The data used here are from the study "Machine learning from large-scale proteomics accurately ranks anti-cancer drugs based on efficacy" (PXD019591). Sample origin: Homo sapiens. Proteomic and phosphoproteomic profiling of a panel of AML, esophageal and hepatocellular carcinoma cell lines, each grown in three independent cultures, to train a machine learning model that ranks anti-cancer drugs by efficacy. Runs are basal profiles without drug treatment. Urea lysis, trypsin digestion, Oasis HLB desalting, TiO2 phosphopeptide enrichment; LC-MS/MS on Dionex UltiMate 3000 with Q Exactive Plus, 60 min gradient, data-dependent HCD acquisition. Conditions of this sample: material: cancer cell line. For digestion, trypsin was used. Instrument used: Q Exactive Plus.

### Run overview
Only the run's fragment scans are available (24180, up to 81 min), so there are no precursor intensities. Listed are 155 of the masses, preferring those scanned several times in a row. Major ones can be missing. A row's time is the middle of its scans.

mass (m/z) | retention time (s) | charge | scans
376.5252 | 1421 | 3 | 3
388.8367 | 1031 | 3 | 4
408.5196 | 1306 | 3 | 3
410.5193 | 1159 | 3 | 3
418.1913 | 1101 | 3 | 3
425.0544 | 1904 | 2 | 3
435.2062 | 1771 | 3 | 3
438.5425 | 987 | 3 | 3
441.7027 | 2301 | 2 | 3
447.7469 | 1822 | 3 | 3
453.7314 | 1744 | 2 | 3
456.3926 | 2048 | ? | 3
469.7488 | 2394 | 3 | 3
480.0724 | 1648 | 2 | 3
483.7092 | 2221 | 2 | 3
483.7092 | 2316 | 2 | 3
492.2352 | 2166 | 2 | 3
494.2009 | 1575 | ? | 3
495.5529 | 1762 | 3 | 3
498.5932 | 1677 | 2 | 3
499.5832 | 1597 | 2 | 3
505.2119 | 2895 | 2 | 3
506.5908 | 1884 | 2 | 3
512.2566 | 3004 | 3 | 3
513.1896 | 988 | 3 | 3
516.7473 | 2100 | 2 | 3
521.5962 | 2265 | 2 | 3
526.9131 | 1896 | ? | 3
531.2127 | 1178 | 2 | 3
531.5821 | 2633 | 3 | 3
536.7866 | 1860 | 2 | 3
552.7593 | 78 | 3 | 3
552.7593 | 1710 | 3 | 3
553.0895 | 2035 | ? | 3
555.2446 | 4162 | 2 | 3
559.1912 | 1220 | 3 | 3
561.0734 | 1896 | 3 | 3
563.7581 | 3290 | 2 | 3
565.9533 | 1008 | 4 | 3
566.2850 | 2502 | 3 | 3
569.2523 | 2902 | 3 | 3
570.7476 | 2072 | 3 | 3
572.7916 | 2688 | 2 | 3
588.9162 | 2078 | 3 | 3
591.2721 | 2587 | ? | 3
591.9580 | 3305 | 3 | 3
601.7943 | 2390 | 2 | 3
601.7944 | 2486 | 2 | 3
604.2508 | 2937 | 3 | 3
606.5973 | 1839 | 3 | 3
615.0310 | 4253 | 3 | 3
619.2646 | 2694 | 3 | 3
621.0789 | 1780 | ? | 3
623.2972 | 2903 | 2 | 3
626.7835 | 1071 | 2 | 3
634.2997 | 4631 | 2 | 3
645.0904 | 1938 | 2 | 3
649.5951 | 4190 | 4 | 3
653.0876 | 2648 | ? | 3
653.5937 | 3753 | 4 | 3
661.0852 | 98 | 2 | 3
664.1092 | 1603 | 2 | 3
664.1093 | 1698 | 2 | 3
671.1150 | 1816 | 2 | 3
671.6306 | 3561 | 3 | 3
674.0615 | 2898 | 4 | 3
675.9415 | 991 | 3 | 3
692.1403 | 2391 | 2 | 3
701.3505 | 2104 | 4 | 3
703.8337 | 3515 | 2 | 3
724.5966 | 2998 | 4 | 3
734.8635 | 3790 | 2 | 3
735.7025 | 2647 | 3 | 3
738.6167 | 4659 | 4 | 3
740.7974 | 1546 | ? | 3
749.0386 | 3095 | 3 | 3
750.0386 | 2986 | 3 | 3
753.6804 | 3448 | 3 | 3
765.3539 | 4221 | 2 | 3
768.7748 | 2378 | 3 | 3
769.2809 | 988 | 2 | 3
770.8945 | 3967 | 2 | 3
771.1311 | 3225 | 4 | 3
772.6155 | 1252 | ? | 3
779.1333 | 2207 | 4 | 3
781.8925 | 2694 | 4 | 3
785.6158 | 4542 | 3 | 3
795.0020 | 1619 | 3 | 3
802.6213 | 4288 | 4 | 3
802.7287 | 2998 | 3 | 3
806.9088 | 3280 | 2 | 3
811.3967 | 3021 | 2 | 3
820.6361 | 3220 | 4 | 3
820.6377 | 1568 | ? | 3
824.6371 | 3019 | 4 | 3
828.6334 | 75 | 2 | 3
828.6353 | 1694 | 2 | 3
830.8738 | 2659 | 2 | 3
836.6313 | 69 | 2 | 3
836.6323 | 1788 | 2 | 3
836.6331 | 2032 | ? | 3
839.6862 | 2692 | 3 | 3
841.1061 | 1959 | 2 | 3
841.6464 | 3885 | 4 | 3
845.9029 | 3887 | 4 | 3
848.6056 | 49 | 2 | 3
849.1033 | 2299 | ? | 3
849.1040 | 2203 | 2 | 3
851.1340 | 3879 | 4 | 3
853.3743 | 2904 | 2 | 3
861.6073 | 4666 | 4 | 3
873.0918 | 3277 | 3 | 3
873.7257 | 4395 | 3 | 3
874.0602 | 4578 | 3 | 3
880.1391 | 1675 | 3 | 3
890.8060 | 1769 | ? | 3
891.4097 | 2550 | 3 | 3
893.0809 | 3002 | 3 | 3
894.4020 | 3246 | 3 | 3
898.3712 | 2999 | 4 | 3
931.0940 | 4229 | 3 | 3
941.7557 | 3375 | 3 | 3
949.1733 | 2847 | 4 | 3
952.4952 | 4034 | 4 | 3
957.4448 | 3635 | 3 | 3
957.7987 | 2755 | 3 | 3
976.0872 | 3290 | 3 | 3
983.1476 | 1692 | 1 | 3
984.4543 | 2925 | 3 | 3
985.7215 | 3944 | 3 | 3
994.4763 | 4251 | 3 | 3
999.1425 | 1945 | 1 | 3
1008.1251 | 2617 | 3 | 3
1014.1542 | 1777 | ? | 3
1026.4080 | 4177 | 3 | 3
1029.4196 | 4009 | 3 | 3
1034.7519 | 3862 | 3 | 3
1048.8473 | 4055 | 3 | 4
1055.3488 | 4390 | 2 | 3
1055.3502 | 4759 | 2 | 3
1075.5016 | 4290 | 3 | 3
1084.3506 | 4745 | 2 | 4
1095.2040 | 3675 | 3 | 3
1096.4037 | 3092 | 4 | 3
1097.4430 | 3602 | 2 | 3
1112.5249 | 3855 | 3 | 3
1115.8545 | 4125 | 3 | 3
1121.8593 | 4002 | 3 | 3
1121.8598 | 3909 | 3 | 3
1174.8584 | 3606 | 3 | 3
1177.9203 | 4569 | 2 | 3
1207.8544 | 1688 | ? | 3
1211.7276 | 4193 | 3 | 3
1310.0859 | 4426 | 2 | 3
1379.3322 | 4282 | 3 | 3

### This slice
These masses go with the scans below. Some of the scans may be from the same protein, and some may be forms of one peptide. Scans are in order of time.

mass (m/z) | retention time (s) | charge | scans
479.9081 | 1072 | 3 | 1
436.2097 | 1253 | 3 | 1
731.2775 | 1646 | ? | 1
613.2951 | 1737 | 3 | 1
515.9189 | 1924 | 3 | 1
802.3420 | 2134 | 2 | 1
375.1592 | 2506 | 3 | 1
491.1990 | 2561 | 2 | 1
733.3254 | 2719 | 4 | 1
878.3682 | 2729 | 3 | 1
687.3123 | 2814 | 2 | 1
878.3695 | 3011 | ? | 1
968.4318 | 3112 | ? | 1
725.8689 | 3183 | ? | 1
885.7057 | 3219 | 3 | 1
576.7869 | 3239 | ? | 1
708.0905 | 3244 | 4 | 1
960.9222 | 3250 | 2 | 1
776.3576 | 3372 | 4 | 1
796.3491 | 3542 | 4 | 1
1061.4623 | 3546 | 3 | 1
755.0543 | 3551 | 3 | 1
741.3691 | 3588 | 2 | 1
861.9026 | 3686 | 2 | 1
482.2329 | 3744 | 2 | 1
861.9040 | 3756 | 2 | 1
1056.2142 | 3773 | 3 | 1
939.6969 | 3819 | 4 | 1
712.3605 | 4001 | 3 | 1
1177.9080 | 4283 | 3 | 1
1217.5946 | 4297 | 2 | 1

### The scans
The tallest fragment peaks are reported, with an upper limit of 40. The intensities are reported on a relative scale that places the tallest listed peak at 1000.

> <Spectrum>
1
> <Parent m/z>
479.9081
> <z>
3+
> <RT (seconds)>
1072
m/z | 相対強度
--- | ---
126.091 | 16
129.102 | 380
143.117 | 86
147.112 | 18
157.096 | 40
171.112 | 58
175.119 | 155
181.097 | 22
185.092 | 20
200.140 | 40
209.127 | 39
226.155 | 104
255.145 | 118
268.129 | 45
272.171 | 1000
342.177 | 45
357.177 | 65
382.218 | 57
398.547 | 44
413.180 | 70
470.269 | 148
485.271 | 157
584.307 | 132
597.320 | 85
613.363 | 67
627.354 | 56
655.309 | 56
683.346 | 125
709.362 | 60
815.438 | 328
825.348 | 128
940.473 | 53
Candidates:
#1 KPTSAKPSSTT(ph)PR: uncertain, 55%
#2 KPTSAKPSS(ph)TTPR: outside chance, 25%
#3 KPTSAKPS(ph)STTPR: outside chance, 15%
#4 KPTSAKPSST(ph)TPR: outside chance, 10%
The peaks do not settle the modification site.
Protein: Microtubule-associated protein 4 (MAP4, P27816)
Assigned peaks for the first candidate: 272.17 -> y2, 485.27 -> b5, 175.12 -> y1, 825.35 -> y7, 255.15 -> y2-17, 226.16 -> b2, 413.18 -> y7^2, 613.36 -> b6, 357.18 -> PTSA internal, 655.31 -> y12^2, 157.10 -> PS-28 internal, 200.14 -> AK internal, 209.13 -> b2-17, 185.09 -> PS internal

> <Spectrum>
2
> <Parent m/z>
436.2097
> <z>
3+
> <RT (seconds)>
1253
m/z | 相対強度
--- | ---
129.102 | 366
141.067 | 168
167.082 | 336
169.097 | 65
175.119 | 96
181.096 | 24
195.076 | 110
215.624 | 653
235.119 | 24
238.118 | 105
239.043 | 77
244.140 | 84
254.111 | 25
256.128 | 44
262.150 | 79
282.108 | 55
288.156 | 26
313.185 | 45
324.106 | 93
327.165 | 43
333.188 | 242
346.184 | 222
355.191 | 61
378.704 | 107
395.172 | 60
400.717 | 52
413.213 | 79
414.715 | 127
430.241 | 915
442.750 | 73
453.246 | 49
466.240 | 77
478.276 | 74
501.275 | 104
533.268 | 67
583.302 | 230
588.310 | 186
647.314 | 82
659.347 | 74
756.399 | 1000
Candidates:
#1 AS(ph)PSKPASAPASR: probable, 95%
Protein: Microtubule-associated protein 4 (MAP4, P27816)
Assigned peaks: 756.40 -> y8, 430.24 -> y4, 215.62 -> y4^2, 333.19 -> y3, 588.31 -> y6, 141.07 -> b2-98, 378.70 -> y8^2, 238.12 -> b3-98, 501.28 -> y5, 175.12 -> y1, 244.14 -> y2-18, 262.15 -> y2, 413.21 -> y4-17, 239.04 -> b2, 659.35 -> y7, 442.75 -> y9^2, 169.10 -> PA internal, 453.25 -> b5-98, 313.19 -> PSK internal, 256.13 -> PAS internal, 327.17 -> PASA internal

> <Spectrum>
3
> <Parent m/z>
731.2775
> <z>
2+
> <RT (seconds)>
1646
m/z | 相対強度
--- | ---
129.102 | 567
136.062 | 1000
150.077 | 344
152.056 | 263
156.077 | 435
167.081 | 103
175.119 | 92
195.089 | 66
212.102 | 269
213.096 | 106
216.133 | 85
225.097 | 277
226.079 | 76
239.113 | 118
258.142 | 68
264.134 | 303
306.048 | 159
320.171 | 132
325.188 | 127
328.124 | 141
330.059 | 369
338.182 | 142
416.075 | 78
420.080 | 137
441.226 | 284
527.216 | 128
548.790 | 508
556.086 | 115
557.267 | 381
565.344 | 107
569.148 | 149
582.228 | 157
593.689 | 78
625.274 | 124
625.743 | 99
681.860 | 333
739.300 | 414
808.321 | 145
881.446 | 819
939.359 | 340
Candidates:
#1 LSHSMS(ph)PDAQDGH: probable, 90%
#2 LSHS(ph)MSPDAQDGH: outside chance, 5%
The peaks do not settle the modification site.
Protein: Cordon-bleu protein-like 1 (COBLL1, Q53SF7)
Assigned peaks for the first candidate: 156.08 -> y1, 739.30 -> y7, 939.36 -> y9-98, 582.23 -> y11-98^2, 808.32 -> y8-98, 338.18 -> b3, 328.12 -> y3, 320.17 -> b3-18, 527.22 -> y5, 625.27 -> b6-98, 213.10 -> y2, 625.74 -> y12-98^2, 195.09 -> y2-18

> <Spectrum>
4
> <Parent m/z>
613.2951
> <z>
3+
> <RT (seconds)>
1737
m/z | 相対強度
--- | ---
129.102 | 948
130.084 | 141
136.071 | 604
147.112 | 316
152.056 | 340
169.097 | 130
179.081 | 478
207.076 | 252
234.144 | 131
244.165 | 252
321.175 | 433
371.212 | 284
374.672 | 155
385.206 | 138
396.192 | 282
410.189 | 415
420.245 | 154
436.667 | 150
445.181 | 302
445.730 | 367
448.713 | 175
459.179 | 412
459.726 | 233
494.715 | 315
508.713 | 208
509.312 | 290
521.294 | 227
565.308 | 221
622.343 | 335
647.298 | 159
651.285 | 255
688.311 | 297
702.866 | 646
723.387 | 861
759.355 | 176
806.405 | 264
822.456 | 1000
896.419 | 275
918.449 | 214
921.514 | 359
Candidates:
#1 KSDNHS(ph)PAVVTTTVSSK: probable, 85%
#2 KS(ph)DNHSPAVVTTTVSSK: outside chance, 15%
The peaks do not settle the modification site.
Protein: Ankyrin repeat domain-containing protein 17 (ANKRD17, O75179)
Assigned peaks for the first candidate: 822.46 -> y8, 129.10 -> y1-18, 723.39 -> y7, 321.18 -> y3, 410.19 -> b8-98^2, 459.18 -> b8^2, 921.51 -> y9, 622.34 -> y6, 147.11 -> y1, 806.41 -> y16-98^2, 651.29 -> b6-98, 459.73 -> b9-98^2, 521.29 -> y5, 918.45 -> b9-98, 508.71 -> b9^2, 759.36 -> b14^2, 374.67 -> b7-98^2, 420.25 -> y4, 130.08 -> y1-17, 234.14 -> y2, 169.10 -> PA internal

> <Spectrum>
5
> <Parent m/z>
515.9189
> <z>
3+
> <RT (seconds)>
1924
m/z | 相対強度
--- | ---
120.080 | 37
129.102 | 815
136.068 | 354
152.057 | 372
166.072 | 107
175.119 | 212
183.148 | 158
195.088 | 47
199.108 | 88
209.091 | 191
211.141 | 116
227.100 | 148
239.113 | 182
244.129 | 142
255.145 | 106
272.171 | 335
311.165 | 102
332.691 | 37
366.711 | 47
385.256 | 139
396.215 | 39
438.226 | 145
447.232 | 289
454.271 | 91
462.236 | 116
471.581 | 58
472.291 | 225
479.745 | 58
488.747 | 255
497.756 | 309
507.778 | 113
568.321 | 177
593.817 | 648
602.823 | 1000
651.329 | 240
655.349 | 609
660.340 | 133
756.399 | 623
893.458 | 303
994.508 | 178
Candidates:
#1 KDPLTHTS(ph)NSLPR: probable, 95%
Protein: Spastin (SPAST, Q9UBP0)
Assigned peaks: 602.82 -> y11-98^2, 756.40 -> y7-98, 655.35 -> y6-98, 272.17 -> y2, 497.76 -> y9-98^2, 893.46 -> y8-98, 447.23 -> y8-98^2, 488.75 -> b9-98^2, 472.29 -> y4, 175.12 -> y1, 239.11 -> TH internal, 994.51 -> y9-98, 568.32 -> y5-18, 227.10 -> b2-17, 244.13 -> b2, 385.26 -> y3, 660.34 -> y12-98^2, 255.15 -> y2-17, 454.27 -> b4

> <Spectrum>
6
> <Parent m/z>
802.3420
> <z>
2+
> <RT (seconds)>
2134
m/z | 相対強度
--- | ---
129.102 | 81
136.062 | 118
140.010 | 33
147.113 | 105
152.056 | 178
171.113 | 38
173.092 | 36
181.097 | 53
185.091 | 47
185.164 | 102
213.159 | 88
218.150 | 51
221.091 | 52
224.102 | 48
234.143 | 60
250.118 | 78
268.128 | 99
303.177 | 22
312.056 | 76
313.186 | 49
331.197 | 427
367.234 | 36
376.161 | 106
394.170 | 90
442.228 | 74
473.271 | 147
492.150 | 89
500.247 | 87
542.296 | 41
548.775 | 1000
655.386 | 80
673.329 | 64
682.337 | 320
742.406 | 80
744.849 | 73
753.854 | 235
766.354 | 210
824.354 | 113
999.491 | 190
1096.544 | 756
Candidates:
#1 VLT(ph)ANSNPSS(ph)PSAAK: favoured, 65%
#2 VLTANS(ph)NPSS(ph)PSAAK: outside chance, 25%
The peaks do not settle the modification site.
Protein: MRG/MORF4L-binding protein (MRGBP, Q9NV56)
Assigned peaks for the first candidate: 473.27 -> y5, 824.35 -> y8, 376.16 -> b3-18, 147.11 -> y1, 185.16 -> a2, 394.17 -> b3, 213.16 -> b2, 129.10 -> y1-18, 218.15 -> y2, 542.30 -> y6-98, 367.23 -> b4-98

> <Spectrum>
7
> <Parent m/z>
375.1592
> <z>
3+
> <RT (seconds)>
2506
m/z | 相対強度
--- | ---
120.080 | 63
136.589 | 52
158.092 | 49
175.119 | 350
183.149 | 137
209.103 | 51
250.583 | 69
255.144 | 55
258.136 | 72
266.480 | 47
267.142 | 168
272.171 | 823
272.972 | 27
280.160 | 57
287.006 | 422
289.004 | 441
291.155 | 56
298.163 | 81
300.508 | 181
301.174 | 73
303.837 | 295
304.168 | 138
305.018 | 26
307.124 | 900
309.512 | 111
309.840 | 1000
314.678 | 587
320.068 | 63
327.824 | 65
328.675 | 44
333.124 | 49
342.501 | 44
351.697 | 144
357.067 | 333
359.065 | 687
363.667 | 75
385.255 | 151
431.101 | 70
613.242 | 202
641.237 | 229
Candidates: unknown

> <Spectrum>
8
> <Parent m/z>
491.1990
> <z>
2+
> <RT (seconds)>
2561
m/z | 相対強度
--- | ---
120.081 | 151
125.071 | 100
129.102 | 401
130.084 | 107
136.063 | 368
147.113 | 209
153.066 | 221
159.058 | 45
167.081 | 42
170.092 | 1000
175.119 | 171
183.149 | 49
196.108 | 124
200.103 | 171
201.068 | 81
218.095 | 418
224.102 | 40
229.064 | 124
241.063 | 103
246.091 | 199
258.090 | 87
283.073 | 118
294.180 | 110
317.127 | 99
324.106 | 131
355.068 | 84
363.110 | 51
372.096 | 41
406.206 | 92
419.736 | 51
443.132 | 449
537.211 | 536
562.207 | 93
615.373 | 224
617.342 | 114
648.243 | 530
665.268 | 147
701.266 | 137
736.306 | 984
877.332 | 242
Candidates:
#1 NMAQY(ph)FK: secure, 99%
Protein: 1-phosphatidylinositol 4,5-bisphosphate phosphodiesterase gamma-1 (PLCG1, P19174)
Assigned peaks: 736.31 -> y5, 537.21 -> y3, 648.24 -> y4-17, 443.13 -> AQY(ph) internal, 218.10 -> a2, 129.10 -> y1-18, 147.11 -> y1, 246.09 -> b2, 200.10 -> AQ internal, 120.08 -> imm. F, 665.27 -> y4, 229.06 -> b2-17, 294.18 -> y2, 130.08 -> y1-17, 317.13 -> b3, 372.10 -> QY(ph) internal

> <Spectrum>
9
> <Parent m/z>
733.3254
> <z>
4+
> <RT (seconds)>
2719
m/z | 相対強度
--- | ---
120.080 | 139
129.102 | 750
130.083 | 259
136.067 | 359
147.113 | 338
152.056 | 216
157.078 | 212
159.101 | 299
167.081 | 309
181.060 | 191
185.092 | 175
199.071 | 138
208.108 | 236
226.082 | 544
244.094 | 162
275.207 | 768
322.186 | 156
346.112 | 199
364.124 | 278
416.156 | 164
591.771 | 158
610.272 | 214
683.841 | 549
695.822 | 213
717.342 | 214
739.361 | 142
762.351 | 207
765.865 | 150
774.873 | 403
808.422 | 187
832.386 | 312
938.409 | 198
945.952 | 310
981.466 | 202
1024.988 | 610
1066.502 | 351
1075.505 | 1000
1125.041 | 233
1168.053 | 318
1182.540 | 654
Candidates:
#1 ENSS(ph)PSVTSANLDHTKPC(cam)WYWDKK: favoured, 70%
#2 ENS(ph)SPSVTSANLDHTKPC(cam)WYWDKK: outside chance, 10%
#3 anything else: outside chance, 20%
The peaks do not settle the modification site.
Protein: Cyclin-K (CCNK, O75909)
Assigned peaks for the first candidate: 1075.51 -> y17^2, 275.21 -> y2, 129.10 -> y1-18, 1182.54 -> y8, 1024.99 -> y16^2, 226.08 -> b2-18, 774.87 -> y11^2, 1066.50 -> y17-18^2, 147.11 -> y1, 832.39 -> y12^2, 945.95 -> y14^2, 167.08 -> PS-18 internal, 1125.04 -> y18^2, 717.34 -> y17^3, 981.47 -> y15^2, 185.09 -> PS internal, 244.09 -> b2, 591.77 -> y8^2, 765.87 -> y11-18^2

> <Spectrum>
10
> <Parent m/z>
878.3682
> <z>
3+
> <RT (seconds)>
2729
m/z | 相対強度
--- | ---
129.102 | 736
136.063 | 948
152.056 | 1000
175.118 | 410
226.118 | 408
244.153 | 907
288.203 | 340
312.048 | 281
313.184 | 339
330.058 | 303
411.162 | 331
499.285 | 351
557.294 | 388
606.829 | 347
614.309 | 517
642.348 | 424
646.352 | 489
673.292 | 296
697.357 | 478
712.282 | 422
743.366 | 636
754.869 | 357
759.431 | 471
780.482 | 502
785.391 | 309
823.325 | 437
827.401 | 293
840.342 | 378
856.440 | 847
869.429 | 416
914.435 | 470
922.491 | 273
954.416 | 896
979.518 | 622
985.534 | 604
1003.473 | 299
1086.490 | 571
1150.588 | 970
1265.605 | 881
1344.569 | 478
Candidates:
#1 SKDHFGLEGDEESTM(ox)LEDSVS(ph)PK: probable, 90%
Protein: Talin-1 (TLN1, Q9Y490)
Assigned peaks: 954.42 -> y8, 856.44 -> y8-98, 129.10 -> y1-18, 1086.49 -> b10, 614.31 -> y6-98, 1344.57 -> b12, 914.44 -> b8, 823.33 -> y7-18, 712.28 -> y6, 840.34 -> b15^2, 499.29 -> y5-98, 313.18 -> y3-98, 411.16 -> y3, 785.39 -> b7, 1003.47 -> y9-98

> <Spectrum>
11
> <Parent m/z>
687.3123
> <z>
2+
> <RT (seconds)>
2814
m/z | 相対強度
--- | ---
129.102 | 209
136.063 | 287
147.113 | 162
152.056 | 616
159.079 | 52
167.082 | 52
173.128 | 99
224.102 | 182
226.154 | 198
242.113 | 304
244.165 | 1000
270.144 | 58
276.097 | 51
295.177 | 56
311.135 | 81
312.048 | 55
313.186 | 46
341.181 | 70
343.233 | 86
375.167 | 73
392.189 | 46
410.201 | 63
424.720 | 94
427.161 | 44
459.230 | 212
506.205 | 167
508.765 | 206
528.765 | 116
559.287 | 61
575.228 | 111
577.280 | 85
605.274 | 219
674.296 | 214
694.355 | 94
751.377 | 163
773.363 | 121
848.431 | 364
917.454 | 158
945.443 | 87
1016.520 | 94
Candidates:
#1 ASTVS(ph)PGGYMVPK: secure, 99%
Protein: Transcription factor Gibbin (AHDC1, Q5TGY3)
Assigned peaks: 244.17 -> y2, 848.43 -> y8, 242.11 -> b3-18, 605.27 -> PGGYMV internal, 459.23 -> y9-98^2, 129.10 -> y1-18, 508.77 -> y10-98^2, 226.15 -> y2-18, 506.21 -> PGGYM internal, 751.38 -> y7, 147.11 -> y1, 917.45 -> y9-98, 424.72 -> y8^2, 694.36 -> y6, 1016.52 -> y10-98, 343.23 -> y3, 375.17 -> PGGY internal, 341.18 -> b4-18, 559.29 -> y11-98^2, 159.08 -> b2

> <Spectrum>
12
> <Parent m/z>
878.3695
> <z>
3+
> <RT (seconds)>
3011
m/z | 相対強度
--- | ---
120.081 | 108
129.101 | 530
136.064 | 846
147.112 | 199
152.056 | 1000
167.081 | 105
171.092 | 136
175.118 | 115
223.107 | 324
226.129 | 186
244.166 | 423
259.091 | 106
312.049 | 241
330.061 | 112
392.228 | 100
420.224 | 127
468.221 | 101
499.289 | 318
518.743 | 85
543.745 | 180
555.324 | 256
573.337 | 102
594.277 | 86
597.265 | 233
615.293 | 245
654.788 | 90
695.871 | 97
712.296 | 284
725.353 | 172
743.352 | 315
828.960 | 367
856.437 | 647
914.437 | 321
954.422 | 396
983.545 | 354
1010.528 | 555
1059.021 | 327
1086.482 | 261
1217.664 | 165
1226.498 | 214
Same precursor as scan 10, but 5 min later. The peaks in common include that scan's b8, b10, y6 and y8.
Candidates:
#1 SKDHFGLEGDEESTM(ox)LEDSVS(ph)PK: favoured, 80%
#2 SKDHFGLEGDEESTM(ox)LEDS(ph)VSPK: outside chance, 10%
The peaks do not settle the modification site.
Protein: Talin-1 (TLN1, Q9Y490)
Assigned peaks for the first candidate: 856.44 -> y8-98, 129.10 -> y1-18, 244.17 -> y2, 954.42 -> y8, 914.44 -> b8, 499.29 -> y5-98, 743.35 -> y7-98, 712.30 -> y6, 1086.48 -> b10, 615.29 -> b5, 597.27 -> y5, 147.11 -> y1, 543.75 -> b10^2, 120.08 -> imm. F, 468.22 -> b4

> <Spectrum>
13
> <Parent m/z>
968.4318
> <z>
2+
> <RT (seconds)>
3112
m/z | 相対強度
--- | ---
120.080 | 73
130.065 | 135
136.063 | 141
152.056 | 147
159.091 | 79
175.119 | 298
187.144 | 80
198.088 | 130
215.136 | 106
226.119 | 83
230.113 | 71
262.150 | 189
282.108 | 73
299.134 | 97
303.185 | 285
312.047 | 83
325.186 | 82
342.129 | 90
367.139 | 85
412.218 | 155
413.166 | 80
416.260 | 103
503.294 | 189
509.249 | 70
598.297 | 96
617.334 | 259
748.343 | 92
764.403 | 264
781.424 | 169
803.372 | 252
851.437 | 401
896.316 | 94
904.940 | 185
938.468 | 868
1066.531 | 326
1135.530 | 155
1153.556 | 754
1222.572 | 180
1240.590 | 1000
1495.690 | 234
Candidates:
#1 LTQS(ph)WSSQSSFNSLQR: secure, 98%
Protein: Protein C-ets-1 (ETS1, P14921)
Assigned peaks: 1240.59 -> y11, 938.47 -> y8, 1153.56 -> y10, 851.44 -> y7, 1066.53 -> y9, 175.12 -> y1, 764.40 -> y6, 617.33 -> y5, 1495.69 -> y13-98, 503.29 -> y4, 1222.57 -> y11-18, 412.22 -> b4-98, 215.14 -> b2, 416.26 -> y3, 598.30 -> b5-98, 748.34 -> y13-98^2, 325.19 -> b3-18, 187.14 -> a2, 159.09 -> imm. W, 120.08 -> imm. F, 230.11 -> TQ internal

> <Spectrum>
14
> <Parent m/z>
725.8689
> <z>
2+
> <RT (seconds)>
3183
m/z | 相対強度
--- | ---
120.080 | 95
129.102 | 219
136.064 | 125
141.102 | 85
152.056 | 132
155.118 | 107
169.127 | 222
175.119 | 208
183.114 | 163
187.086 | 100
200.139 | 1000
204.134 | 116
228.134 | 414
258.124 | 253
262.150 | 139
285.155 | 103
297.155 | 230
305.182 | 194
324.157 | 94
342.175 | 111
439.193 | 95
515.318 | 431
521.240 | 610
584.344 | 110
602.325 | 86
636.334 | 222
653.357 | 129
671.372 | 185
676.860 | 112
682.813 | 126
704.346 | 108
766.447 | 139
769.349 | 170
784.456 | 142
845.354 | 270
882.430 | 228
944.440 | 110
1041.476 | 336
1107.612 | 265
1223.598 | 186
Candidates:
#1 NIGNGIISS(ph)PLTGK: probable, 95%
#2 NIGNGIIS(ph)SPLTGK: outside chance, 5%
The peaks do not settle the modification site.
Protein: Ubiquitin carboxyl-terminal hydrolase 36 (USP36, Q9P275)
Assigned peaks for the first candidate: 200.14 -> a2, 515.32 -> y5, 228.13 -> b2, 882.43 -> y8, 129.10 -> y1-18, 305.18 -> y3, 1223.60 -> y12, 671.37 -> y7-98, 769.35 -> y7, 784.46 -> y8-98, 204.13 -> y2, 342.18 -> IGNG internal, 584.34 -> y6-98, 285.16 -> b3, 439.19 -> b5-17

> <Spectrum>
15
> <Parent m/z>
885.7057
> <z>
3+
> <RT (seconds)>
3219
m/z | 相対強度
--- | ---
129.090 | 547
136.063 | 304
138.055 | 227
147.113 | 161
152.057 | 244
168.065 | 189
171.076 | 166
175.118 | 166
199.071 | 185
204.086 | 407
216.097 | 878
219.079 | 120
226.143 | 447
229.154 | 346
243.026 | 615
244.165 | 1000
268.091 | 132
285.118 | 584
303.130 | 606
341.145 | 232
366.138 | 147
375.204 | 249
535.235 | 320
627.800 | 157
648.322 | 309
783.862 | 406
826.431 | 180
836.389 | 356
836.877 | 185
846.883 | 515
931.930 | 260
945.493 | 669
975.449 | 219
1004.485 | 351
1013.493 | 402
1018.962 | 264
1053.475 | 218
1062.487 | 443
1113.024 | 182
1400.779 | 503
Candidates:
#1 TNSMSSSGLGS(ph)PNRSS(ph)PSIIC(cam)MPK: favoured, 80%
#2 TNSMSSSGLGS(ph)PNRS(ph)SPSIIC(cam)MPK: outside chance, 15%
The peaks do not settle the modification site.
Protein: CCR4-NOT transcription complex subunit 2 (CNOT2, Q9NZN8)
Assigned peaks for the first candidate: 244.17 -> y2, 216.10 -> b2, 945.49 -> y8, 303.13 -> b3, 285.12 -> b3-18, 846.88 -> y15-98^2, 1062.49 -> y20-98^2, 783.86 -> y13^2, 535.24 -> y4, 648.32 -> y5, 1018.96 -> y19-98^2, 931.93 -> y17-98^2, 375.20 -> y3, 975.45 -> y18-98^2, 199.07 -> b2-17, 147.11 -> y1, 219.08 -> SM internal

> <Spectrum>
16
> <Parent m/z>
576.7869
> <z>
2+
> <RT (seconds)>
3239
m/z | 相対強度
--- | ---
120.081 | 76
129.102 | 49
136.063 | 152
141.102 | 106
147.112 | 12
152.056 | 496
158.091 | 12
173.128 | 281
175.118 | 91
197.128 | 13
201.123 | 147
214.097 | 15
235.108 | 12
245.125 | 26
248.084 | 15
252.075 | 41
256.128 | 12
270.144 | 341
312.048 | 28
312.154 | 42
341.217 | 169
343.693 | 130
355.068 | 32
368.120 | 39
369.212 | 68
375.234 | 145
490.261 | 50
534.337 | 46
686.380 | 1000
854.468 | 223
Candidates:
#1 SLS(ph)VPVDLSR: secure, 99%
Protein: Protein FAM53C (FAM53C, Q9NYF3)
Assigned peaks: 686.38 -> y6, 270.14 -> b3-98, 173.13 -> a2, 854.47 -> y8-98, 201.12 -> b2, 375.23 -> y3, 343.69 -> y6^2, 175.12 -> y1, 369.21 -> b4-98, 490.26 -> y4, 312.15 -> PVD internal, 368.12 -> b3, 245.13 -> y2-17, 197.13 -> VP internal, 158.09 -> y1-17

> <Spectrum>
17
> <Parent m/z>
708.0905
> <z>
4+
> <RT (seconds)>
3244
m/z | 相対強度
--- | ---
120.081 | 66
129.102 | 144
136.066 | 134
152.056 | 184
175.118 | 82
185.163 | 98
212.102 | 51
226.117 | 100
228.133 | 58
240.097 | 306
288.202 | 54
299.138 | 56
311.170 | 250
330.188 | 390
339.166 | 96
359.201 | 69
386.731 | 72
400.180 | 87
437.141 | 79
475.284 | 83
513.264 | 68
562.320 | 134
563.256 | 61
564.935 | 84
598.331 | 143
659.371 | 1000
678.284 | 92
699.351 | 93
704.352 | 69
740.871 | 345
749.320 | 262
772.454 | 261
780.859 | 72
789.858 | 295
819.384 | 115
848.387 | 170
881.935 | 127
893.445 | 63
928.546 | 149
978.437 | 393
Candidates:
#1 KDLS(ph)LGLDDSRTNT(ph)PQGVLPSSQLK: uncertain, 50%
#2 KDLSLGLDDS(ph)RTNT(ph)PQGVLPSSQLK: outside chance, 25%
#3 KDLSLGLDDSRT(ph)NT(ph)PQGVLPSSQLK: outside chance, 10%
#4 anything else: outside chance, 15%
The peaks do not settle the modification site.
Protein: Cyclin-dependent kinase 13 (CDK13, Q14004)
Assigned peaks for the first candidate: 659.37 -> y6, 330.19 -> y6^2, 789.86 -> b14-98^2, 772.45 -> y7, 928.55 -> y9, 129.10 -> y1-18, 562.32 -> y5, 226.12 -> b2-18, 699.35 -> b13-98^2, 400.18 -> PSSQ internal, 475.28 -> y4, 386.73 -> y7^2, 513.26 -> PSSQL internal

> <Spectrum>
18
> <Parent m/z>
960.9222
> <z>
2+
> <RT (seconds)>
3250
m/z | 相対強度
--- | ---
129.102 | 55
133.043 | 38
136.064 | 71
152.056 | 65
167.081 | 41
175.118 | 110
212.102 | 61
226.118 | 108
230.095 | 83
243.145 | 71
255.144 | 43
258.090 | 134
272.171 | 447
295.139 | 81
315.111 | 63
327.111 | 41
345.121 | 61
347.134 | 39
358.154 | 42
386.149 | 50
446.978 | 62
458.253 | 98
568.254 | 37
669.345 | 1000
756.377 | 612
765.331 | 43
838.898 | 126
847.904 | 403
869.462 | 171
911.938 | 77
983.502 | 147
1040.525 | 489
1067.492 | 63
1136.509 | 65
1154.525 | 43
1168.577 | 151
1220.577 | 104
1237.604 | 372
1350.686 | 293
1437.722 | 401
Candidates:
#1 AGPC(cam)SLS(ph)QGNLSPNWPR: secure, 99%
Protein: Rho GTPase-activating protein 6 (ARHGAP6, O43182)
Assigned peaks: 669.35 -> y5, 756.38 -> y6, 1040.53 -> y9, 272.17 -> y2, 847.90 -> y15-98^2, 1437.72 -> y13-98, 1237.60 -> y11-98, 1350.69 -> y12-98, 869.46 -> y7, 1168.58 -> y10, 983.50 -> y8, 258.09 -> PC(cam) internal, 175.12 -> y1, 226.12 -> b3, 458.25 -> y3, 230.10 -> PC(cam)-28 internal, 911.94 -> parent-98^2, 1067.49 -> b11-98, 315.11 -> GPC(cam) internal, 345.12 -> PC(cam)S internal, 212.10 -> PN internal, 386.15 -> b4, 1154.53 -> b12-98, 255.14 -> y2-17, 358.15 -> a4, 327.11 -> PC(cam)S-18 internal, 133.04 -> imm. C(cam), 568.25 -> b6-18

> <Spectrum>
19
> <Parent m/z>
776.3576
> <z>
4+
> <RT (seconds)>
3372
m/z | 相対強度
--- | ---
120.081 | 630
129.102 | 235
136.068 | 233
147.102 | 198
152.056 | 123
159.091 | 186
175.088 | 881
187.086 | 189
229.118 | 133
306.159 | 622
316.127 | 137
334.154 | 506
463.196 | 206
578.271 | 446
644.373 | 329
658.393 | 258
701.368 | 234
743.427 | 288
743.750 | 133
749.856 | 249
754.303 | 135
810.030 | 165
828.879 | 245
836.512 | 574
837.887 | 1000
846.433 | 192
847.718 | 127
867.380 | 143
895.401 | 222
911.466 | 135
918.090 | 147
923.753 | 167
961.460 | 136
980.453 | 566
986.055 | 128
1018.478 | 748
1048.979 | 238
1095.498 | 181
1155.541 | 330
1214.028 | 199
Candidates:
#1 FWEVISDEHGIDPTGTYHGDSDLQLDR: secure, 99%
Protein: Tubulin beta chain (TUBB, P07437)
Assigned peaks: 837.89 -> y15^2, 1018.48 -> y9, 120.08 -> imm. F, 306.16 -> a2, 980.45 -> y18^2, 334.15 -> b2, 578.27 -> y10^2, 1155.54 -> y10, 644.37 -> y5, 828.88 -> y15-18^2, 1048.98 -> y19^2, 895.40 -> y16^2, 463.20 -> b3, 846.43 -> y7, 159.09 -> imm. W, 923.75 -> y25^3, 810.03 -> y22^3, 316.13 -> WE internal, 961.46 -> y8, 229.12 -> EV internal, 847.72 -> y23^3

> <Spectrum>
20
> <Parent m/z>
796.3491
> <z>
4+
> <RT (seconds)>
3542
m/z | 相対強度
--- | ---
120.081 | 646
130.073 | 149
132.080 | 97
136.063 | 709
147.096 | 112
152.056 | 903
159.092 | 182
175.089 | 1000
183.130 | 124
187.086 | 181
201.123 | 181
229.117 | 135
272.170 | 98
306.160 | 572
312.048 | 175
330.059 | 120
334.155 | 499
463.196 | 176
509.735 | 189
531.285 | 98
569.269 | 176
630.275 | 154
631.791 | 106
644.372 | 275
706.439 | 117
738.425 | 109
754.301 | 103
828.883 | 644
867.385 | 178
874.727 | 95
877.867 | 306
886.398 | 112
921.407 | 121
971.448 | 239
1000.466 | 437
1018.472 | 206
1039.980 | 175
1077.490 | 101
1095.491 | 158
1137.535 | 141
Against scan 19, this peptide measures about 79.97 Da heavier. The peaks in common include that scan's b2, b3 and y5. Moved by the same mass, divided by the ion's charge: that scan's y15^2 to 877.87.
Candidates:
#1 FWEVISDEHGIDPTGTYHGDS(ph)DLQLDR: probable, 90%
Protein: Tubulin beta chain (TUBB, P07437)
Assigned peaks: 120.08 -> imm. F, 828.88 -> y15-98^2, 306.16 -> a2, 334.16 -> b2, 1000.47 -> y9-98, 877.87 -> y15^2, 644.37 -> y5, 971.45 -> y18-98^2, 159.09 -> imm. W, 201.12 -> IS internal, 463.20 -> b3, 569.27 -> y10-98^2, 1039.98 -> y19-98^2, 1137.54 -> y10-98, 229.12 -> EV internal, 886.40 -> y16-98^2, 531.29 -> y4

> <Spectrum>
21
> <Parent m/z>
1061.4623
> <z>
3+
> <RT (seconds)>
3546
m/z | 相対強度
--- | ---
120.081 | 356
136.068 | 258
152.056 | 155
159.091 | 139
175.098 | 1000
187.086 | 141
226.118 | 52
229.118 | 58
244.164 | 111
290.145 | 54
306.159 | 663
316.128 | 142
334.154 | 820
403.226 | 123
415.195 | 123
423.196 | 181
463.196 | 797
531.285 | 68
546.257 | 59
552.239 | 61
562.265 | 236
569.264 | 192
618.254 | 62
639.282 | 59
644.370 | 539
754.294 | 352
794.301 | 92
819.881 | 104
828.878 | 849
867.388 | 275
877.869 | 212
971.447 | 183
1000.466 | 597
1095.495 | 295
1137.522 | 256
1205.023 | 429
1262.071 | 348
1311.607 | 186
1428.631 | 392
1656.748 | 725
Same neutral mass as scan 20, at another charge and at about the same time. Shared peaks include scan 20's b2, b3, y4, y5 and y15^2.
Candidates:
#1 FWEVISDEHGIDPTGTYHGDS(ph)DLQLDR: probable, 90%
Protein: Tubulin beta chain (TUBB, P07437)
Assigned peaks: 828.88 -> y15-98^2, 334.15 -> b2, 463.20 -> b3, 1656.75 -> y15-98, 306.16 -> a2, 1000.47 -> y9-98, 644.37 -> y5, 1428.63 -> b12, 120.08 -> imm. F, 1262.07 -> y23-98^2, 1137.52 -> y10-98, 562.27 -> b4, 877.87 -> y15^2, 569.26 -> y10-98^2, 1311.61 -> y24-98^2, 971.45 -> y18-98^2, 423.20 -> HGID internal, 316.13 -> WE internal, 159.09 -> imm. W, 415.20 -> WEV internal, 403.23 -> y3, 531.29 -> y4, 618.25 -> y10^2, 229.12 -> EV internal, 290.15 -> y2

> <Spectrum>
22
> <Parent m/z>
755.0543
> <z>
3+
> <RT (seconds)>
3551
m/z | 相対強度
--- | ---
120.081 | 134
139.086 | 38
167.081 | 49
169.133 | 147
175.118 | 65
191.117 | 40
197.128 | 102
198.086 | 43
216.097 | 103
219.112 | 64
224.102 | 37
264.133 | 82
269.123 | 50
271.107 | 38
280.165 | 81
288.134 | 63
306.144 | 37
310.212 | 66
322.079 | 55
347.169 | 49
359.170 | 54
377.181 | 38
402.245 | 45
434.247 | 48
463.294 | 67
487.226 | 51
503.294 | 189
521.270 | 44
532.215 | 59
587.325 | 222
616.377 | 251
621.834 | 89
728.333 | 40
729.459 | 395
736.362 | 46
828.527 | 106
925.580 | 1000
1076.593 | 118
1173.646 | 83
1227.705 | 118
Candidates:
#1 FAQSAPGS(ph)PLSSQPVLITVQR: favoured, 70%
#2 FAQS(ph)APGSPLSSQPVLITVQR: outside chance, 25%
The peaks do not settle the modification site.
Protein: Forkhead box protein K2 (FOXK2, Q01167)
Assigned peaks for the first candidate: 925.58 -> y8, 729.46 -> y6, 616.38 -> y5, 503.29 -> y4, 169.13 -> PV-28 internal, 120.08 -> imm. F, 1227.71 -> y11, 828.53 -> y7, 216.10 -> QS internal, 197.13 -> PV internal, 463.29 -> y8^2, 310.21 -> PVL internal, 175.12 -> y1, 219.11 -> b2, 532.22 -> PGS(ph)PL internal, 322.08 -> PGS(ph) internal, 487.23 -> b5-18, 347.17 -> b3, 402.25 -> y3, 198.09 -> QS-18 internal, 728.33 -> b8-98, 191.12 -> a2

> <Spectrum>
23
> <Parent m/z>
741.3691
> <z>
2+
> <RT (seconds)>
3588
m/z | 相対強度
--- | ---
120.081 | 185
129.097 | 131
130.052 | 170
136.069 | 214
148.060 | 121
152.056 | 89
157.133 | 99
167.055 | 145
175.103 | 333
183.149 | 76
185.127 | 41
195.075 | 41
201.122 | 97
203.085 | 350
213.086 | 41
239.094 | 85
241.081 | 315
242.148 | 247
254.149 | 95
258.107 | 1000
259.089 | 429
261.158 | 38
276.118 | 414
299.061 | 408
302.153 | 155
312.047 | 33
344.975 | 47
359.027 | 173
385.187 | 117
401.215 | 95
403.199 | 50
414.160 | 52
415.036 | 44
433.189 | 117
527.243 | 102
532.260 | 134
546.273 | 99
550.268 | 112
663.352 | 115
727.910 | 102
Candidates:
#1 MAVTFIGNSTAIQE: secure, 99%
Protein: Tubulin beta chain (TUBB, P07437)
Assigned peaks: 258.11 -> y2-18, 259.09 -> y2-17, 276.12 -> y2, 203.09 -> b2, 242.15 -> IQ internal, 120.08 -> imm. F, 130.05 -> y1-18, 302.15 -> b3, 532.26 -> b5-18, 148.06 -> y1, 385.19 -> b4-18, 663.35 -> b6, 550.27 -> b5, 157.13 -> AI-28 internal, 201.12 -> VT internal, 403.20 -> b4, 185.13 -> AI internal, 261.16 -> FI internal

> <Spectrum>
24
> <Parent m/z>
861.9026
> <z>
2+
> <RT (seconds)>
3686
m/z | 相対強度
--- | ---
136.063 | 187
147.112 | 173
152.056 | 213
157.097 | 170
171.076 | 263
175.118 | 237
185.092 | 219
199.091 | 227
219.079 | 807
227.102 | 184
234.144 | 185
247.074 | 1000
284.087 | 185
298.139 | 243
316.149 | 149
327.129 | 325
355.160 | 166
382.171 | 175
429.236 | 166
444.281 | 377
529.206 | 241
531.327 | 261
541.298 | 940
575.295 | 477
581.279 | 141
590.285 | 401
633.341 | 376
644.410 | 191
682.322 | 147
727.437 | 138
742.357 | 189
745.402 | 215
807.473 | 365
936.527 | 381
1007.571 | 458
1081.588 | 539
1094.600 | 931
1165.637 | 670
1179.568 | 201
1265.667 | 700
Candidates:
#1 DMLPSPEQTLS(ph)PLSK: probable, 90%
#2 DMLPSPEQT(ph)LSPLSK: outside chance, 10%
The peaks do not settle the modification site.
Protein: Cordon-bleu protein-like 1 (COBLL1, Q53SF7)
Assigned peaks for the first candidate: 247.07 -> b2, 541.30 -> y10-98^2, 219.08 -> a2, 1265.67 -> y12-98, 1081.59 -> y10-98, 590.29 -> y10^2, 444.28 -> y4, 633.34 -> y12-98^2, 185.09 -> PS internal, 1179.57 -> y10, 234.14 -> y2, 227.10 -> PE internal, 147.11 -> y1, 157.10 -> PS-28 internal, 355.16 -> PEQ internal, 682.32 -> y12^2, 581.28 -> y10-18^2, 727.44 -> y7-98

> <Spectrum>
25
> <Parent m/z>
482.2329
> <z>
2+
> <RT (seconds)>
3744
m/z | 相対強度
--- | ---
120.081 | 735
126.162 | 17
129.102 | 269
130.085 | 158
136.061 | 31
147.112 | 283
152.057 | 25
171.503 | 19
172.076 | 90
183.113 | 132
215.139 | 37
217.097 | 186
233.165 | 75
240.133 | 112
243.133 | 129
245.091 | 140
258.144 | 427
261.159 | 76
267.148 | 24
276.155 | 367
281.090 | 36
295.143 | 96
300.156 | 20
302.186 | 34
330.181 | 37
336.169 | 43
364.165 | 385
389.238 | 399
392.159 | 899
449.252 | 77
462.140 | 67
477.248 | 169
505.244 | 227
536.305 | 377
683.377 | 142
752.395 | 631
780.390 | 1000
Candidates:
#1 IS(ph)FFLEK: secure, 99%
Protein: Sororin (CDCA5, Q96FF9)
Assigned peaks: 120.08 -> imm. F, 752.40 -> y6-98, 258.14 -> y2-18, 389.24 -> y3, 536.31 -> y4, 276.16 -> y2, 147.11 -> y1, 129.10 -> y1-18, 477.25 -> b4-98, 130.09 -> y1-17, 683.38 -> y5, 183.11 -> b2-98, 243.13 -> LE internal, 295.14 -> FF internal, 261.16 -> FL internal, 233.17 -> FL-28 internal, 462.14 -> S(ph)FF internal, 330.18 -> b3-98, 215.14 -> LE-28 internal, 281.09 -> b2, 267.15 -> FF-28 internal

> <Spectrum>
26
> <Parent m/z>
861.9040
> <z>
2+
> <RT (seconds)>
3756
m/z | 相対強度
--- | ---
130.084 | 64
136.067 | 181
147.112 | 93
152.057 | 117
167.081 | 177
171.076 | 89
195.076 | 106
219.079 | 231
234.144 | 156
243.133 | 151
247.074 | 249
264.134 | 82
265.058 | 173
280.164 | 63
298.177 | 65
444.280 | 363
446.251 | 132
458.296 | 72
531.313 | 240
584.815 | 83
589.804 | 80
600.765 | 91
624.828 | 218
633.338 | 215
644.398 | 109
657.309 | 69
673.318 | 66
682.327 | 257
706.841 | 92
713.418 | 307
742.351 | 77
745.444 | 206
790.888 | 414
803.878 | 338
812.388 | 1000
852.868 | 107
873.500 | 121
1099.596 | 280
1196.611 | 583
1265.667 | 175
Same precursor as scan 24. A modification may sit on another residue here, which would move the fragments between the two sites. The peaks in common include scan 24's b2, y1, y2, y4 and y12^2.
Candidates:
#1 DMLPS(ph)PEQTLSPLSK: secure, 99%
Protein: Cordon-bleu protein-like 1 (COBLL1, Q53SF7)
Assigned peaks: 444.28 -> y4, 1099.60 -> y10, 682.33 -> y12^2, 247.07 -> b2, 531.31 -> y5, 219.08 -> a2, 633.34 -> y12-98^2, 745.44 -> y7, 1265.67 -> y12-98, 234.14 -> y2, 873.50 -> y8, 644.40 -> y6, 147.11 -> y1, 584.82 -> y11-98^2, 673.32 -> y12-18^2, 298.18 -> LSP internal, 130.08 -> y1-17, 280.16 -> LSP-18 internal

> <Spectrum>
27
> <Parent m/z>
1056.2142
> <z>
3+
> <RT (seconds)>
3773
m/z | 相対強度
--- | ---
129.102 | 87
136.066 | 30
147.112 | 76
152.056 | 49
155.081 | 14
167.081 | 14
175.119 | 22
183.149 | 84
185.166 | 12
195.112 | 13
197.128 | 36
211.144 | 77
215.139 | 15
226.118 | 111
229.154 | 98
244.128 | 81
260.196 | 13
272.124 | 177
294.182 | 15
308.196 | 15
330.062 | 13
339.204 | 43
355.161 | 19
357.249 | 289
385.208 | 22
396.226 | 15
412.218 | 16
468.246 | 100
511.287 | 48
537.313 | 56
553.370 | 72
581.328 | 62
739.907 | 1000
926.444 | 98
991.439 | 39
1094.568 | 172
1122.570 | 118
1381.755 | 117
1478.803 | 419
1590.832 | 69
Candidates:
#1 DGVLTLANNVT(ph)PAKDVPPLSETEATPVPIK: favoured, 80%
#2 DGVLT(ph)LANNVTPAKDVPPLSETEATPVPIK: outside chance, 10%
The peaks do not settle the modification site.
Protein: Microtubule-associated protein 4 (MAP4, P27816)
Assigned peaks for the first candidate: 739.91 -> y14^2, 1478.80 -> y14, 357.25 -> y3, 272.12 -> b3, 1381.76 -> y13, 468.25 -> b5-18, 129.10 -> y1-18, 183.15 -> PL-28 internal, 244.13 -> a3, 211.14 -> PL internal, 147.11 -> y1, 553.37 -> y5, 581.33 -> b6-18, 511.29 -> PAKDV internal, 197.13 -> VP internal, 385.21 -> b4, 412.22 -> PAKD internal, 308.20 -> PPL internal, 215.14 -> LT internal, 294.18 -> VPP internal, 195.11 -> PP internal, 260.20 -> y2

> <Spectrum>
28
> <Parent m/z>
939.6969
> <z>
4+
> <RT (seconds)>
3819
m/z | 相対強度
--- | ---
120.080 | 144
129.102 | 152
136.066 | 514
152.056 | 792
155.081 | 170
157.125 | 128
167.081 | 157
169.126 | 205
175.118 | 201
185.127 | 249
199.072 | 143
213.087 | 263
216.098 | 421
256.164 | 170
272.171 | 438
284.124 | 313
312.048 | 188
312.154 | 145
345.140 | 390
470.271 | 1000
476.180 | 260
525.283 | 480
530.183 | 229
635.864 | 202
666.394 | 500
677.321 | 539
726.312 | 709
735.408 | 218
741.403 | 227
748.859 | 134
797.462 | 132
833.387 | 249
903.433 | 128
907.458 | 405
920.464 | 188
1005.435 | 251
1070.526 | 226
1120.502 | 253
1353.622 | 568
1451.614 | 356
Candidates:
#1 SQEMVTGGILGPGNHLLDSPSLTPGEYGDS(ph)PVPTPR: probable, 90%
Protein: Chromodomain-helicase-DNA-binding protein 8 (CHD8, Q9HCK8)
Assigned peaks: 470.27 -> y4, 726.31 -> y13^2, 677.32 -> y13-98^2, 666.39 -> y6, 272.17 -> y2, 216.10 -> b2, 907.46 -> y9-98, 345.14 -> b3, 1451.61 -> y13, 284.12 -> PGE internal, 476.18 -> b4, 1005.44 -> y9, 833.39 -> y7, 1070.53 -> y10-98, 735.41 -> y7-98, 175.12 -> y1, 155.08 -> GP internal, 199.07 -> b2-17

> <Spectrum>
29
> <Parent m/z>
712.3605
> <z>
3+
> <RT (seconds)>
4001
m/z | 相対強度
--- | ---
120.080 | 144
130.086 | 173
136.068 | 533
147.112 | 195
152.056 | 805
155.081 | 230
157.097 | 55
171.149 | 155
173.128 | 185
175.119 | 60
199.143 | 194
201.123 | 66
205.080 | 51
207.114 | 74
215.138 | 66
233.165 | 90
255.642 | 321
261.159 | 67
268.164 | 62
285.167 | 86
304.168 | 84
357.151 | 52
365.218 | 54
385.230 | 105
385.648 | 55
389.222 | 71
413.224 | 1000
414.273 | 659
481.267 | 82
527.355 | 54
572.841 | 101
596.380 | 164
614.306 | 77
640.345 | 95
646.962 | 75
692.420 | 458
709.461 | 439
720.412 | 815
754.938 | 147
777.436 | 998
Candidates:
#1 RQQPPLGPSS(ph)SLLS(ph)LPGLK: uncertain, 45%
#2 RQQPPLGPSSS(ph)LLS(ph)LPGLK: outside chance, 30%
#3 RQQPPLGPS(ph)SSLLS(ph)LPGLK: outside chance, 25%
The peaks do not settle the modification site.
Protein: TBC1 domain family member 10B (TBC1D10B, Q4KMP7)
Assigned peaks for the first candidate: 413.22 -> b3, 777.44 -> b7, 720.41 -> b6, 414.27 -> y4, 692.42 -> a6, 709.46 -> y7-98, 255.64 -> b4^2, 155.08 -> GP internal, 147.11 -> y1, 173.13 -> SL-28 internal, 130.09 -> y1-17, 596.38 -> y6-98, 385.23 -> a3, 285.17 -> b2, 304.17 -> b5^2, 481.27 -> b9^2, 207.11 -> b3^2, 389.22 -> b7^2, 201.12 -> SL internal, 268.16 -> PLG internal, 365.22 -> PPLG internal, 527.36 -> y5

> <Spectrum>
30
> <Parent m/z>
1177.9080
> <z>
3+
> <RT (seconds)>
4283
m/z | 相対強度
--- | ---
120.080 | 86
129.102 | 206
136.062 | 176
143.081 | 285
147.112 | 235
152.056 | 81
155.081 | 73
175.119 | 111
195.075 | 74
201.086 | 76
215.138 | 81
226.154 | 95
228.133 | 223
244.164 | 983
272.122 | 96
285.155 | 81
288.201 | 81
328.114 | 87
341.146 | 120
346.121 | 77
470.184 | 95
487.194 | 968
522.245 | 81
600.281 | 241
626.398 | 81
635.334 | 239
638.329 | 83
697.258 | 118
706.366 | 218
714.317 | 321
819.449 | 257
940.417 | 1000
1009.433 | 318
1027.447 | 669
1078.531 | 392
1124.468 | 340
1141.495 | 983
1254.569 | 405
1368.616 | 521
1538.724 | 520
Candidates:
#1 AAETDPGMVHLALGSDLTTLGLNLNSPENLY(ph)PK: probable, 90%
Protein: CCR4-NOT transcription complex subunit 2 (CNOT2, Q9NZN8)
Assigned peaks: 940.42 -> y7, 244.16 -> y2, 1141.50 -> y9, 487.19 -> y3, 1027.45 -> y8, 1368.62 -> y11, 1538.72 -> y13, 1254.57 -> y10, 1124.47 -> y9-17, 714.32 -> y5, 1009.43 -> b10, 143.08 -> b2, 600.28 -> y4, 635.33 -> PGMVHL internal, 147.11 -> y1, 228.13 -> LN internal, 129.10 -> y1-18, 341.15 -> PEN internal, 697.26 -> PENLY(ph) internal, 272.12 -> b3, 226.15 -> y2-18, 470.18 -> b5-18, 328.11 -> ETD-18 internal, 215.14 -> LT internal, 285.16 -> GLN internal, 522.25 -> PGMVH internal, 346.12 -> ETD internal, 201.09 -> AE internal, 155.08 -> PG internal

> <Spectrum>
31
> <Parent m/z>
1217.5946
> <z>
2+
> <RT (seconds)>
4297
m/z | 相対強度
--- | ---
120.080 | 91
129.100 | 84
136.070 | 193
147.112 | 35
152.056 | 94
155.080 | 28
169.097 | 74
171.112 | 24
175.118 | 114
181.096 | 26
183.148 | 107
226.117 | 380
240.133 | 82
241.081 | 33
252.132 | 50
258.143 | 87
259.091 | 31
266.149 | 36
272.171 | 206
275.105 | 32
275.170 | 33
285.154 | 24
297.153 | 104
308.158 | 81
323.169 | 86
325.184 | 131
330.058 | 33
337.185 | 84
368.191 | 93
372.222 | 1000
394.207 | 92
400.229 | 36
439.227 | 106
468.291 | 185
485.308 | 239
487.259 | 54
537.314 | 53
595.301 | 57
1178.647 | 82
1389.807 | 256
Candidates:
#1 GPAAAAAGYGC(cam)PLLSDLTLS(ph)PVPR: probable, 85%
#2 anything else: outside chance, 15%
Protein: Transcription factor Gibbin (AHDC1, Q5TGY3)
Assigned peaks: 226.12 -> b3, 1389.81 -> y13-98, 272.17 -> y2, 468.29 -> y4, 175.12 -> y1, 439.23 -> b6, 297.15 -> b4, 368.19 -> b5, 240.13 -> PAA internal, 537.31 -> y5-98, 155.08 -> b2, 285.15 -> AAAA internal

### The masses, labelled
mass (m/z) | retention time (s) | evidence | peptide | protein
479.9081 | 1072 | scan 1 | KPTSAKPSSTT(ph)PR (site uncertain) | MAP4
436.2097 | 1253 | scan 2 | AS(ph)PSKPASAPASR | MAP4
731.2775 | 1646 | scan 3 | LSHSMS(ph)PDAQDGH (site uncertain) | COBLL1
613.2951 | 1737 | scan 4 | KSDNHS(ph)PAVVTTTVSSK (site uncertain) | ANKRD17
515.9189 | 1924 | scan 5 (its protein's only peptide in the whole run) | KDPLTHTS(ph)NSLPR | SPAST (rests on one peptide)
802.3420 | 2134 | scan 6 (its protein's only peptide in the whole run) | VLT(ph)ANSNPSS(ph)PSAAK (site uncertain) | MRGBP (rests on one peptide)
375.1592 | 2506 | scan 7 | unlabelled | -
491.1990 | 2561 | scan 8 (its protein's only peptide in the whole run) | NMAQY(ph)FK | PLCG1 (rests on one peptide)
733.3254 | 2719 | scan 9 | ENSS(ph)PSVTSANLDHTKPC(cam)WYWDKK (site uncertain) | CCNK
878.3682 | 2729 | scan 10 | SKDHFGLEGDEESTM(ox)LEDSVS(ph)PK | TLN1
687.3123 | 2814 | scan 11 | ASTVS(ph)PGGYMVPK | AHDC1
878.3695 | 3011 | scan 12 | SKDHFGLEGDEESTM(ox)LEDSVS(ph)PK (site uncertain) | TLN1
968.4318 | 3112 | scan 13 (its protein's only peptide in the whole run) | LTQS(ph)WSSQSSFNSLQR | ETS1 (rests on one peptide)
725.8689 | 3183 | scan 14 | NIGNGIISS(ph)PLTGK (site uncertain) | USP36
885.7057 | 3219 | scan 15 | TNSMSSSGLGS(ph)PNRSS(ph)PSIIC(cam)MPK (site uncertain) | CNOT2
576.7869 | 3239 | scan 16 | SLS(ph)VPVDLSR | FAM53C
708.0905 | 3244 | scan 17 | KDLS(ph)LGLDDSRTNT(ph)PQGVLPSSQLK (site uncertain) | CDK13
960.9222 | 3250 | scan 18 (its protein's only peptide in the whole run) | AGPC(cam)SLS(ph)QGNLSPNWPR | ARHGAP6 (rests on one peptide)
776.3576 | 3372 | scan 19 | FWEVISDEHGIDPTGTYHGDSDLQLDR | TUBB
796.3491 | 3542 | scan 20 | FWEVISDEHGIDPTGTYHGDS(ph)DLQLDR | TUBB
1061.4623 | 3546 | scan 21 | FWEVISDEHGIDPTGTYHGDS(ph)DLQLDR | TUBB
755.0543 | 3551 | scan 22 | FAQSAPGS(ph)PLSSQPVLITVQR (site uncertain) | FOXK2
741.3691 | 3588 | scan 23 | MAVTFIGNSTAIQE | TUBB
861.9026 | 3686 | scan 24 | DMLPSPEQTLS(ph)PLSK (site uncertain) | COBLL1
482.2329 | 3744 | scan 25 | IS(ph)FFLEK | CDCA5
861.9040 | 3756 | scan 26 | DMLPS(ph)PEQTLSPLSK | COBLL1
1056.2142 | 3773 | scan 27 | DGVLTLANNVT(ph)PAKDVPPLSETEATPVPIK (site uncertain) | MAP4
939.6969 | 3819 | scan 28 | SQEMVTGGILGPGNHLLDSPSLTPGEYGDS(ph)PVPTPR | CHD8
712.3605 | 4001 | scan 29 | RQQPPLGPSS(ph)SLLS(ph)LPGLK (site uncertain) | TBC1D10B
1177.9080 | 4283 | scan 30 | AAETDPGMVHLALGSDLTTLGLNLNSPENLY(ph)PK | CNOT2
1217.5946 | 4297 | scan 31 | GPAAAAAGYGC(cam)PLLSDLTLS(ph)PVPR | AHDC1

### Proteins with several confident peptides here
- Scans 1, 2 and 27: 3 peptides of Microtubule-associated protein 4 (MAP4, P27816). These scans cover residues 561-590, 786-798 and 907-919 of its 1152 residues.
- Scans 3, 24 and 26: 2 peptides of Cordon-bleu protein-like 1 (COBLL1, Q53SF7). These scans cover residues 907-921 and 1116-1128 of its 1128 residues.
- Scans 11 and 31: 2 peptides of Transcription factor Gibbin (AHDC1, Q5TGY3). These scans cover residues 1060-1072 and 1530-1553 of its 1603 residues.
- Scans 15 and 30: 2 peptides of CCR4-NOT transcription complex subunit 2 (CNOT2, Q9NZN8). These scans cover residues 155-178 and 366-398 of its 540 residues.
- Scans 19, 20, 21 and 23: 2 peptides of Tubulin beta chain (TUBB, P07437). These scans cover residues 20-46 and 363-376 of its 444 residues.